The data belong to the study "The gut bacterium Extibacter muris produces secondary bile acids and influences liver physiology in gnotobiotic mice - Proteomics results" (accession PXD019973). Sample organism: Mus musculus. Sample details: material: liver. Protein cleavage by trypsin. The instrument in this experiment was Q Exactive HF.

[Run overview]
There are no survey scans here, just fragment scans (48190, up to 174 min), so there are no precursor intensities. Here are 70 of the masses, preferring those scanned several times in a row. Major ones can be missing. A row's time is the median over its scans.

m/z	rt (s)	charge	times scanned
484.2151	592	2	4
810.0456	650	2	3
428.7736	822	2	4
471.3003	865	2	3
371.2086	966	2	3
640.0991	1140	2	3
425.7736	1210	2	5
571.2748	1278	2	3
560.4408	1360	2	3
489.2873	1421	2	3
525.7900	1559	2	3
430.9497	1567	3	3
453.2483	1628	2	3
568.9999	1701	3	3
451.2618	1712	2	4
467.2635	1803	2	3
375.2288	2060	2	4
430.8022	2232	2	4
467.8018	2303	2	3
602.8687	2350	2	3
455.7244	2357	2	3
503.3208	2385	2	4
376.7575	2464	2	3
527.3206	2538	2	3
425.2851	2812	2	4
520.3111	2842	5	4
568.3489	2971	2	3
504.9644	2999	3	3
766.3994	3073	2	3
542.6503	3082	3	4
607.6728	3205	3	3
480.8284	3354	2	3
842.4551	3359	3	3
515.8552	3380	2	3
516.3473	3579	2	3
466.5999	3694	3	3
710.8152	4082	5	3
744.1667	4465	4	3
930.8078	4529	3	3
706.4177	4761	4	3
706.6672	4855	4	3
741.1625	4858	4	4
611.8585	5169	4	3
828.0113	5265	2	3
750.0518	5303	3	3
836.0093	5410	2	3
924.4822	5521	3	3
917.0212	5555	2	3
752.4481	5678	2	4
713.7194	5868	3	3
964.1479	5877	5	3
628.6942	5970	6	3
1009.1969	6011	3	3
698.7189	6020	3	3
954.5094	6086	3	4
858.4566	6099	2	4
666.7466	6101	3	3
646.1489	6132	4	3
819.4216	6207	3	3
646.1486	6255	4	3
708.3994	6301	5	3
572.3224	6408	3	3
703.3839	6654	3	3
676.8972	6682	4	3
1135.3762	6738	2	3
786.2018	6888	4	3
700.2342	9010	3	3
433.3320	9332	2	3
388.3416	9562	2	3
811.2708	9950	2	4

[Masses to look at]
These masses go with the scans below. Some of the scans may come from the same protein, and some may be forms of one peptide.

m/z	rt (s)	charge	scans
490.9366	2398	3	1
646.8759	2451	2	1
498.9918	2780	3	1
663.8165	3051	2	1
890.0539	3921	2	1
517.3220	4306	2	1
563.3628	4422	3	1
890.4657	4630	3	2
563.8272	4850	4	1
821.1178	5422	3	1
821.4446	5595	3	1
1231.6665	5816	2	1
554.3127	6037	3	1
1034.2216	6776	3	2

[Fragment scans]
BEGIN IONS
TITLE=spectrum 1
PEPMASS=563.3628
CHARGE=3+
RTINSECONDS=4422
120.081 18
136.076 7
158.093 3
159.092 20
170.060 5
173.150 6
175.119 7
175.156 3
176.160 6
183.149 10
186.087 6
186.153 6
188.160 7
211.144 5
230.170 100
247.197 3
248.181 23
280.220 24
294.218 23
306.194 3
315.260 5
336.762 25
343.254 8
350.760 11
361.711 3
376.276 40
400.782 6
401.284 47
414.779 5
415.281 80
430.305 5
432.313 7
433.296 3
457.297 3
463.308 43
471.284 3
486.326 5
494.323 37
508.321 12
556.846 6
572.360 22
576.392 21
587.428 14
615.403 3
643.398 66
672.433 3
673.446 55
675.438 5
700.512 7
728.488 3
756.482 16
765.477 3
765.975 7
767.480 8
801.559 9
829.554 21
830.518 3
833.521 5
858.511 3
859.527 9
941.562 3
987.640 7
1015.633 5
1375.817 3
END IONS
Top hit: (+229.16)-K(+229.16)LEWPLSK(+229.16), probability 99%
From: Glyoxalase domain-containing protein 4 (Glod4, Q9CPV4)
Peak labels: cleaved tag 230.170 | b3++ 415.281 | y4 673.446 | y2 463.308 | y1 376.276 | b1++ 294.218 | b3 829.554 | y3 576.392 | W immonium 159.092 | b1 587.428 | b4++ 508.321 | b2++ 350.760 | y5 859.527 | a3 801.559 | b2 700.512 | a4 987.640 | b5++ 556.846 | b4 1015.633

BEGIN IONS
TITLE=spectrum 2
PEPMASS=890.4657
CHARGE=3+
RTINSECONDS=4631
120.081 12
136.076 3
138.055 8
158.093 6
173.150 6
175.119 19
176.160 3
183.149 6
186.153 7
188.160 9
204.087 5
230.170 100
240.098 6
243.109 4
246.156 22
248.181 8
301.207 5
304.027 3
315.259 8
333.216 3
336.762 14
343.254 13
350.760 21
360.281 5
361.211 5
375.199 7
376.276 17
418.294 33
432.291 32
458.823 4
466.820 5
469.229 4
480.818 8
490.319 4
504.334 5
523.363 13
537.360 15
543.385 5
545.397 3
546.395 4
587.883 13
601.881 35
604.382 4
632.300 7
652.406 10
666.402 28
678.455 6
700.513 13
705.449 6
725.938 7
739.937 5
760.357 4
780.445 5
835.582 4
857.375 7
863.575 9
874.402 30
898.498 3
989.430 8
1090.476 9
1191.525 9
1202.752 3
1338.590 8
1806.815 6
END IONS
Top hit: (+229.16)-LK(+229.16)YPLEEFTTDNQQEEAR, probability 99%
From: 4-aminobutyrate aminotransferase, mitochondrial (Abat, P61922)
Peak labels: cleaved tag 230.170 | b6++ 601.881 | b3++ 432.291 | y7 874.402 | b7++ 666.402 | y2 246.156 | b2++ 350.760 | y1 175.119 | b5++ 537.360 | b2 700.513 | b1 343.254 | F immonium 120.081 | y9 1090.476 | b3 863.575 | y10 1191.525 | y11 1338.590 | y8 989.430 | a1 315.259 | b4++ 480.818 | y7-NH3 857.375 | y3 375.199 | y5 632.300 | y15 1806.815 | y1-NH3 158.093 | b8++ 739.937 | a3 835.582 | internal NQ 243.109 | internal PLEE 469.229 | y6 760.357 | b11++ 898.498 | b6 1202.752 | Y immonium 136.076

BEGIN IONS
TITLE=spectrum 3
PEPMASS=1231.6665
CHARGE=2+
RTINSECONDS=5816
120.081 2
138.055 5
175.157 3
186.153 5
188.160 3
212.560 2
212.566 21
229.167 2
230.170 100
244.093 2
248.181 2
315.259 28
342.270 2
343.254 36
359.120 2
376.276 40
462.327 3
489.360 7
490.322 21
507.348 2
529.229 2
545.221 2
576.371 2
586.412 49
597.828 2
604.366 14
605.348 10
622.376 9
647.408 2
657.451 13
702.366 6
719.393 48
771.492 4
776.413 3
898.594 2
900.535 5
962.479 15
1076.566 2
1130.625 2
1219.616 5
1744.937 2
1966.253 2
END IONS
Top hit: (+229.16)-IFNN(+0.98)GADLSGITEENAPLK(+229.16), probability 95%
From: Alpha-1-antitrypsin 1-4 (Serpina1d, Q00897) (or a close relative)
Peak labels: cleaved tag 230.170 | y3 586.412 | b4 719.393 | y1 376.276 | b1 343.254 | a1 315.259 | b2 490.322 | b7 962.479 | b3 604.366 | y4 657.451 | y2 489.360 | b4-NH3 702.366 | b10 1219.616 | y6 900.535 | y5 771.492 | a2 462.327 | b5 776.413 | F immonium 120.081 | a3 576.371 | y8 1130.625 | internal EN 244.093 | internal N(+0.98)GAD 359.120

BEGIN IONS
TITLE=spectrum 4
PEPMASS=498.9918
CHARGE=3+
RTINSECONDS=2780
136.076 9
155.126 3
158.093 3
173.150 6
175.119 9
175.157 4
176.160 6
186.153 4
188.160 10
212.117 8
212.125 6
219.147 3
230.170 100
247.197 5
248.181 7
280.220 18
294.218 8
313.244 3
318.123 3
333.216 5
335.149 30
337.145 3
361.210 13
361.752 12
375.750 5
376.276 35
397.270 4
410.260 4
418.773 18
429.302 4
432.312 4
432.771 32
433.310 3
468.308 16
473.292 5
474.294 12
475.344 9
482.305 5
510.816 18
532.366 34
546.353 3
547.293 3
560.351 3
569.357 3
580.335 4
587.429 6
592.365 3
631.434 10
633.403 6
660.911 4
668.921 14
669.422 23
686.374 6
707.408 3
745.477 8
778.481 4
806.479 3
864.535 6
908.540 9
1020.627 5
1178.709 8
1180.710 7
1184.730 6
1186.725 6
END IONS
Top hit: (+229.16)-K(+229.16)YNVGVK(+229.16), probability 99%
From: Isocitrate dehydrogenase [NADP] cytoplasmic (Idh1, O88844)
Peak labels: cleaved tag 230.170 | y1 376.276 | y3 532.366 | b3++ 432.771 | b5++ 510.816 | y4 631.434 | y2 475.344 | Y immonium 136.076 | y6 908.540 | y5 745.477 | b1++ 294.218 | b1 587.429 | b3 864.535 | b4++ 482.305 | b2++ 375.750 | b5 1020.627 | b6++ 560.351

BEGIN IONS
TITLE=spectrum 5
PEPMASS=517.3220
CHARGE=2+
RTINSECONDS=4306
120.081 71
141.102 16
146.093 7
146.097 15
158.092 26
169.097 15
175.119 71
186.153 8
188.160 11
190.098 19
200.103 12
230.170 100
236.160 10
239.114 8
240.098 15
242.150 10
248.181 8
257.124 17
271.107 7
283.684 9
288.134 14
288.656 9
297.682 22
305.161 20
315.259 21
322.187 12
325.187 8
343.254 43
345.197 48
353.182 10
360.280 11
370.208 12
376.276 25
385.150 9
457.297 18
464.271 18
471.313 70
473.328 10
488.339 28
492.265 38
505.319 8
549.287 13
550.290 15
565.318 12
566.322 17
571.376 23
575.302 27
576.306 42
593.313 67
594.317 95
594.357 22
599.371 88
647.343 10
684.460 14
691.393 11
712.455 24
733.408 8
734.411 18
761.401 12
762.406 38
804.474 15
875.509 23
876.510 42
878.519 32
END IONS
Top hit: (+229.16)-LQALGFR, probability 65%; or (+229.16)-LLQAGFR, probability 15%; or other, probability 20%
More than one sequence is compatible with the scan.
From: Fas-activated serine/threonine kinase (Fastk, Q9JIX9), if the peptide is right
Peak labels (top candidate): cleaved tag 230.170 | y1 175.119 | F immonium 120.081 | b2 471.313 | b1 343.254 | y1-NH3 158.092 | b5 712.455 | a1 315.259 | y2-NH3 305.161 | a5 684.460 | internal QALG 370.208 | y2 322.187 | y6 691.393 | internal ALG 242.150

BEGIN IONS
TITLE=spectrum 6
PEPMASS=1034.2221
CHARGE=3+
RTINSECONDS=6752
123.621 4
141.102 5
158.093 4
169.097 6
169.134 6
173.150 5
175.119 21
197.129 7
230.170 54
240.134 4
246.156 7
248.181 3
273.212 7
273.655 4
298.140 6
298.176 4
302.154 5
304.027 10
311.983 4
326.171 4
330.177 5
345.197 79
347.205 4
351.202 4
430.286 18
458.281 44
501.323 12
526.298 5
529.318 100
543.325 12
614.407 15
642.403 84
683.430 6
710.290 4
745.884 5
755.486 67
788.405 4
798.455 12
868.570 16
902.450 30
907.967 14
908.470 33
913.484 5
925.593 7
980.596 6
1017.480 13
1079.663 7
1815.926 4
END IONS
Top hit: no reliable match
A peptide near this m/z would explain some peaks: (+229.16)-DLAILLGMLDPVEK(+229.16)DDNNMPVTAR [z=3] - y1 175.119 | y2 246.156 | y3 347.205 | b2 458.281 | b3 529.318 | y5 543.325 | b4 642.403 | b5 755.486 | y7 788.405 | b6 868.570 | y8 902.450 | b7 925.593 | y9 1017.480

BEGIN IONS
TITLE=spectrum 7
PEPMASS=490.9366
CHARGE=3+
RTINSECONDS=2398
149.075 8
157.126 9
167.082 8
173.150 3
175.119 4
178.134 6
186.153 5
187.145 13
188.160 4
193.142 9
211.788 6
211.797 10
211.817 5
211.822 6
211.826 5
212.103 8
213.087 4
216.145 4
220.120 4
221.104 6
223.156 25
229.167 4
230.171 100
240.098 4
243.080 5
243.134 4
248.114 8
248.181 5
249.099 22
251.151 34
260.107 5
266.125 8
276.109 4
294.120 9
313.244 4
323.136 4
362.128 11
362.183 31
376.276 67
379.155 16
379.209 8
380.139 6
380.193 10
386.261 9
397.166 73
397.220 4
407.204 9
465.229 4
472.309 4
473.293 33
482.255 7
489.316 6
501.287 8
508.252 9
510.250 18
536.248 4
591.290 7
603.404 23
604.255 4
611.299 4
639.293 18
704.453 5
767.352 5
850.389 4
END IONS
Top hit: MQHLEQTLNK(+229.16), probability 99%
From: Alpha-1-antitrypsin 1-4 (Serpina1d, Q00897) (or a close relative)
Peak labels: cleaved tag 230.171 | b3 397.166 | y1 376.276 | y2-NH3 473.293 | internal HLE-H2O 362.183 | y3 603.404 | b5 639.293 | b4 510.250 | b3-H2O 379.155 | internal HLE 380.193 | internal QHLE 508.252 | internal QHL 379.209 | a4 482.255 | b3-NH3 380.139 | b2 260.107 | y4 704.453 | b2-NH3 243.080 | b6 767.352 | y2-H2O 472.309 | a5 611.299 | b7-H2O 850.389

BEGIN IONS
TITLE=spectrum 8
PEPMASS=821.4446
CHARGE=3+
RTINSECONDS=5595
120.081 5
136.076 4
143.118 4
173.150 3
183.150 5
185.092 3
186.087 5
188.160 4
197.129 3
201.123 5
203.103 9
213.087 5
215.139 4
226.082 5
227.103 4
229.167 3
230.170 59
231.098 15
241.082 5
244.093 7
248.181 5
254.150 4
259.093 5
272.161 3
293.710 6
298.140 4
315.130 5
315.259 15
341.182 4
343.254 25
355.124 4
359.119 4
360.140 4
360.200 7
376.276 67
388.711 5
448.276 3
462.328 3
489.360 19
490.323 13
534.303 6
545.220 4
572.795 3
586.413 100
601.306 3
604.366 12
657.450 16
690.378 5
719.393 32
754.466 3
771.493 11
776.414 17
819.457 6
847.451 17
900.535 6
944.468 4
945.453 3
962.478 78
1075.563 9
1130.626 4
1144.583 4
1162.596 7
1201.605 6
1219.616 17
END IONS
The same neutral mass as scan 3, in a different charge state, but 4 min earlier. The peaks in common include that scan's b10, y1, y2, y3, y4, y5, y6 and y8.
Top hit: (+229.16)-IFNN(+0.98)GADLSGITEENAPLK(+229.16), probability 99%
From: Alpha-1-antitrypsin 1-4 (Serpina1d, Q00897) (or a close relative)
Peak labels: y3 586.413 | b7 962.478 | y1 376.276 | cleaved tag 230.170 | b4 719.393 | b1 343.254 | y2 489.360 | b10 1219.616 | b6 847.451 | b5 776.414 | y4 657.450 | internal TE 231.098 | a1 315.259 | b2 490.323 | b3 604.366 | y5 771.493 | b8 1075.563 | internal TE-CO 203.103 | b9 1162.596 | internal EN 244.093 | a6 819.457 | b10-H2O 1201.605 | y6 900.535 | y3++ 293.710 | internal LS 201.123 | internal ENA 315.130 | internal NA 186.087 | internal TE-H2O 213.087 | internal EN-H2O 226.082 | internal EE-H2O 241.082 | F immonium 120.081 | internal EE 259.093 | y8 1130.626 | internal GIT-H2O 254.150 | internal TEE 360.140 | internal IT 215.139 | b7-H2O 944.468 | internal N(+0.98)GAD 359.119 | b9-H2O 1144.583 | internal GIT 272.161 | internal IT-H2O 197.129 | y5-NH3 754.466 | b7-NH3 945.453 | a2 462.328

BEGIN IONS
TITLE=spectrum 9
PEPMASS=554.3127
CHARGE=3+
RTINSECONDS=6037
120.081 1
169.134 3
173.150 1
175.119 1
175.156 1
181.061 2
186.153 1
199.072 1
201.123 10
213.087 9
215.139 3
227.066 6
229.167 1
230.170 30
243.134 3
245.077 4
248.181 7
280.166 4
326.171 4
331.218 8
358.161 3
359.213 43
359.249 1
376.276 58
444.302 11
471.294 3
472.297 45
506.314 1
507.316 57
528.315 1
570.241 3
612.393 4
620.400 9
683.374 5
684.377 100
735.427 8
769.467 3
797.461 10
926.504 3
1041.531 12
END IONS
Top hit: (+229.16)-ELPDLEDLMK(+229.16), probability 99%
From: Glyoxalase domain-containing protein 4 (Glod4, Q9CPV4)
Peak labels: b4 684.377 | y1 376.276 | y2 507.316 | b2 472.297 | b1 359.213 | cleaved tag 230.170 | b7 1041.531 | a2 444.302 | b5 797.461 | y3 620.400 | internal PD 213.087 | y4 735.427 | a1 331.218 | internal ED-H2O 227.066 | internal LPD 326.171 | internal ED 245.077 | internal LE-CO 215.139 | internal PDLED 570.241 | internal DLE 358.161 | b6 926.504 | a5 769.467 | internal LE 243.134 | y1-NH3 359.249

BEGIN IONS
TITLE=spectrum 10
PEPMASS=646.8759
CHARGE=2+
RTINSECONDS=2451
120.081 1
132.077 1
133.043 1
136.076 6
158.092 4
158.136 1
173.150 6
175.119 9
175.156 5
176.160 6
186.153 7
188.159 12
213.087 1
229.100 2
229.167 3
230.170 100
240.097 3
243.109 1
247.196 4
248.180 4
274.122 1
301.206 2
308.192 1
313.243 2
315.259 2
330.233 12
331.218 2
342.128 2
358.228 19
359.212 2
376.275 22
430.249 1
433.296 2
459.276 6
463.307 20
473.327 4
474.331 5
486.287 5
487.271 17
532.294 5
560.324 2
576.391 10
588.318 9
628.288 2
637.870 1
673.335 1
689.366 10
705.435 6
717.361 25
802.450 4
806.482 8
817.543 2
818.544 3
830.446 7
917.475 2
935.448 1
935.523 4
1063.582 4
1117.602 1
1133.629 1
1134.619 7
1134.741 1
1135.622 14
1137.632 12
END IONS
Top hit: (+229.16)-QETEISK(+229.16), probability 99%
From: Adaptin ear-binding coat-associated protein 1 (Necap1, Q9CR95)
Peak labels: cleaved tag 230.170 | b4 717.361 | y1 376.275 | y2 463.307 | b1 358.228 | b2 487.271 | a1 330.233 | a4 689.366 | y3 576.391 | b3 588.318 | y5 806.482 | b5 830.446 | a2 459.276 | y4 705.435 | a5 802.450 | y6 935.523 | a3 560.324 | b6 917.475 | precursor-H2O++ 637.870

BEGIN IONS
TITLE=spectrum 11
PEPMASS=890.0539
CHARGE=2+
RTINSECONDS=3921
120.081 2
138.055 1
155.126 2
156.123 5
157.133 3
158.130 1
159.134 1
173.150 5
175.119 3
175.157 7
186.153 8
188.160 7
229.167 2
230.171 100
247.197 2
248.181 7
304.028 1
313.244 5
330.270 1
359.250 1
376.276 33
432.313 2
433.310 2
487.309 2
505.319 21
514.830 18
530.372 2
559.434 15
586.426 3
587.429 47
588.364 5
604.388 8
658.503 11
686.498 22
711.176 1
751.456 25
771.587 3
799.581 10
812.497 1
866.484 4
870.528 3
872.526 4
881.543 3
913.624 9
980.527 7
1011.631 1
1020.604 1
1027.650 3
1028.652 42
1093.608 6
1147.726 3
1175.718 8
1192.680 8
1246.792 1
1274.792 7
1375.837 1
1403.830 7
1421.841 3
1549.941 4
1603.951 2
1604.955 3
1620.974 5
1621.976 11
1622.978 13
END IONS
Top hit: (+229.16)-K(+229.16)VINDFVEK(+229.16), probability 99%
From: Alpha-1-antitrypsin 1-4 (Serpina1d, Q00897) (or a close relative)
Peak labels: cleaved tag 230.171 | b1 587.429 | b5 1028.652 | y1 376.276 | y4 751.456 | b2 686.498 | y2 505.319 | b5++ 514.830 | a1 559.434 | a2 658.503 | b3 799.581 | b4 913.624 | y3 604.388 | y8 1192.680 | b6 1175.718 | y6 980.527 | b7 1274.792 | b8 1403.830 | y7 1093.608 | b6++ 588.364 | y5 866.484 | a6 1147.726 | precursor-NH3++ 881.543 | a3 771.587 | F immonium 120.081 | y2-H2O 487.309 | b5-NH3 1011.631 | a8 1375.837 | a7 1246.792 | y1-NH3 359.250

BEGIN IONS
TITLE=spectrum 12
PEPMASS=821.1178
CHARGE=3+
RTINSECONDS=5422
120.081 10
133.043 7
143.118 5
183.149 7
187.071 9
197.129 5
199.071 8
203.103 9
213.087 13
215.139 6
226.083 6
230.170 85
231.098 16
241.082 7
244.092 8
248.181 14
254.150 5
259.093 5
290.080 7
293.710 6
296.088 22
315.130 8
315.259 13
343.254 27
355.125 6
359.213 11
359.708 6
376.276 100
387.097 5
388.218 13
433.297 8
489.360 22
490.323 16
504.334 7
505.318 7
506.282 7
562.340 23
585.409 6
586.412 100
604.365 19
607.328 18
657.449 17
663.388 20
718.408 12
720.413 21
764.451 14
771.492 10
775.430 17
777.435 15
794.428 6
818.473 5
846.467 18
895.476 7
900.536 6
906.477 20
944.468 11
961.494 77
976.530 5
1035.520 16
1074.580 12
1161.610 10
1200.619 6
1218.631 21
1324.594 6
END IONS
Compared with scan 8, the neutral mass is about 0.98 Da lighter. Recurring here: scan 8's b3, y1, y2, y3, y3++, y4, y5 and y6. Moved by the same mass: scan 8's b4 to 718.408, b5 to 775.430, b6 to 846.467, b7 to 961.494, b8 to 1074.580.
Top hit: (+229.16)-IFNNGADLSGITEENAPLK(+229.16), probability 99%
From: Alpha-1-antitrypsin 1-4 (Serpina1d, Q00897) (or a close relative)
Peak labels: y1 376.276 | y3 586.412 | cleaved tag 230.170 | b7 961.494 | b1 343.254 | y2 489.360 | b10 1218.631 | b3 604.365 | b6 846.467 | b5 775.430 | y4 657.449 | b2 490.323 | internal TE 231.098 | internal TE-H2O 213.087 | a1 315.259 | b4 718.408 | b8 1074.580 | b7-NH3 944.468 | y5 771.492 | b9 1161.610 | F immonium 120.081 | internal AD 187.071 | internal TE-CO 203.103 | internal EN 244.092 | internal ENA 315.130 | internal EE-H2O 241.082 | internal IT 215.139 | y6 900.536 | y3++ 293.710 | b10-H2O 1200.619 | internal EN-H2O 226.083 | a6 818.473 | internal IT-H2O 197.129 | internal EE 259.093

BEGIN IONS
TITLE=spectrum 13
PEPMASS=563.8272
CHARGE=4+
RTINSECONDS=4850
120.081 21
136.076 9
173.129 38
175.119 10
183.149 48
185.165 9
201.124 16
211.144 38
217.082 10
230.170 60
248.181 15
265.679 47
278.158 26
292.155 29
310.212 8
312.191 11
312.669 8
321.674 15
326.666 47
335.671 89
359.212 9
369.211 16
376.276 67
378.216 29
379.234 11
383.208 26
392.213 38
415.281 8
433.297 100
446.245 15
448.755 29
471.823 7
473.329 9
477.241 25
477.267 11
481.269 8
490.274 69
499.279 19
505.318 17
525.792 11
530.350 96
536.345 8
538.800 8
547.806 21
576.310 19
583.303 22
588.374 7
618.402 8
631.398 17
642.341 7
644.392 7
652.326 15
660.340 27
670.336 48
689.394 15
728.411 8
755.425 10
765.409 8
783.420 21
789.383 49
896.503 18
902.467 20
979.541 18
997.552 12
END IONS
Top hit: (+229.16)-ESHSILTPLVSLDTPGK(+229.16), probability 99%
From: Glyoxalase domain-containing protein 4 (Glod4, Q9CPV4)
Peak labels: y2 433.297 | y3 530.350 | b4++ 335.671 | b7-H2O++ 490.274 | y1 376.276 | cleaved tag 230.170 | internal PL-CO 183.149 | b4 670.336 | b4-H2O++ 326.666 | y3++ 265.679 | internal SI-CO 173.129 | internal PL 211.144 | b5++ 392.213 | b6++ 448.755 | b3++ 292.155 | b5-H2O++ 383.208 | b3 583.303 | b8++ 547.806 | b5 783.420 | b7++ 499.279 | b7-H2O 979.541 | b6 896.503 | y4 631.398 | internal SI 201.124 | b2 446.245 | b4-H2O 652.326 | b7 997.552 | internal LTP 312.191 | a5 755.425 | internal DT 217.082 | b1 359.212 | internal PLV 310.212 | b5-H2O 765.409 | y5-H2O 728.411 | b8-H2O++ 538.800 | a4 642.341
Probable second peptide in the scan: (+229.16)-SDIDEIVLVGGSTR [z=3] - y1 175.119 | y5 477.241 | y6 576.310 | b4 660.340 | y7 689.394 | b5 789.383 | b6 902.467

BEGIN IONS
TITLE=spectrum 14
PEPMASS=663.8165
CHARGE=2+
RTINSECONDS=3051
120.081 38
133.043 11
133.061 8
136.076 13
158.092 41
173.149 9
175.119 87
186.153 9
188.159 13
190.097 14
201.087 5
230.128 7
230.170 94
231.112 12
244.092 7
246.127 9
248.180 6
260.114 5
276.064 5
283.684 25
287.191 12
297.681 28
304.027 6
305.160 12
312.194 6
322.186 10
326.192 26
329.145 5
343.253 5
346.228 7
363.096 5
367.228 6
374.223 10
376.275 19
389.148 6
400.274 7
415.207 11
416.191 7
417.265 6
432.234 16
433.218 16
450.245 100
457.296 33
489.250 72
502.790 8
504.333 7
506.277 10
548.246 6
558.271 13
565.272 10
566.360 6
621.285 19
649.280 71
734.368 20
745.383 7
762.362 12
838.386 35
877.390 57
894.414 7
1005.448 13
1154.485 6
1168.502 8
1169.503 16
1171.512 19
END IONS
Top hit: (+229.16)-GSDC(+57.02)IDQFR, probability 99%
From: Mitochondrial intermembrane space import and assembly protein 40 (Chchd4, Q8VEA4)
Peak labels: y3 450.245 | cleaved tag 230.170 | y1 175.119 | b3 489.250 | b4 649.280 | b6 877.390 | y1-NH3 158.092 | F immonium 120.081 | y6 838.386 | a5 734.368 | a4 621.285 | y3-H2O 432.234 | y3-NH3 433.218 | b7 1005.448 | b1 287.191 | y2-NH3 305.160 | b5 762.362 | C(cam) immonium 133.043 | b2 374.223 | y4 565.272 | y2 322.186 | internal DQ 244.092 | a2 346.228 | y4-NH3 548.246 | internal DC(+57.02)I 389.148 | internal SDC(+57.02) 363.096 | internal DC(+57.02) 276.064

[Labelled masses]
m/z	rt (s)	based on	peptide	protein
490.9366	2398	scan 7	MQHLEQTLNK(+229.16)	Serpina1d (or a close relative)
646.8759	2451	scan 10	(+229.16)-QETEISK(+229.16)	Necap1
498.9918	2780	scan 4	(+229.16)-K(+229.16)YNVGVK(+229.16)	Idh1
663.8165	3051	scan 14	(+229.16)-GSDC(+57.02)IDQFR	Chchd4
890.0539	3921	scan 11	(+229.16)-K(+229.16)VINDFVEK(+229.16)	Serpina1d (or a close relative)
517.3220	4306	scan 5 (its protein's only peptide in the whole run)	(+229.16)-LQALGFR (uncertain)	Fastk, if the peptide is right (rests on one peptide)
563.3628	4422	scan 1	(+229.16)-K(+229.16)LEWPLSK(+229.16)	Glod4
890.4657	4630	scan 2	(+229.16)-LK(+229.16)YPLEEFTTDNQQEEAR	Abat
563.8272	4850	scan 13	(+229.16)-ESHSILTPLVSLDTPGK(+229.16)	Glod4
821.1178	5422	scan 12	(+229.16)-IFNNGADLSGITEENAPLK(+229.16)	Serpina1d (or a close relative)
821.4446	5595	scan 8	(+229.16)-IFNN(+0.98)GADLSGITEENAPLK(+229.16)	Serpina1d (or a close relative)
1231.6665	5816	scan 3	(+229.16)-IFNN(+0.98)GADLSGITEENAPLK(+229.16)	Serpina1d (or a close relative)
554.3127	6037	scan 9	(+229.16)-ELPDLEDLMK(+229.16)	Glod4
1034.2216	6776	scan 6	unassigned	-

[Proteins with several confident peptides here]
- Scans 1, 9 and 13: 3 peptides of Glyoxalase domain-containing protein 4 (Glod4, Q9CPV4). These scans cover residues 102-109, 210-219 and 221-237 of its 298 residues.
- Scans 3, 7, 8, 11 and 12: 3 peptides of Alpha-1-antitrypsin 1-4 (Serpina1d, Q00897). These scans cover residues 173-181, 278-287 and 329-347 of its 413 residues. Each could also come from a close relative.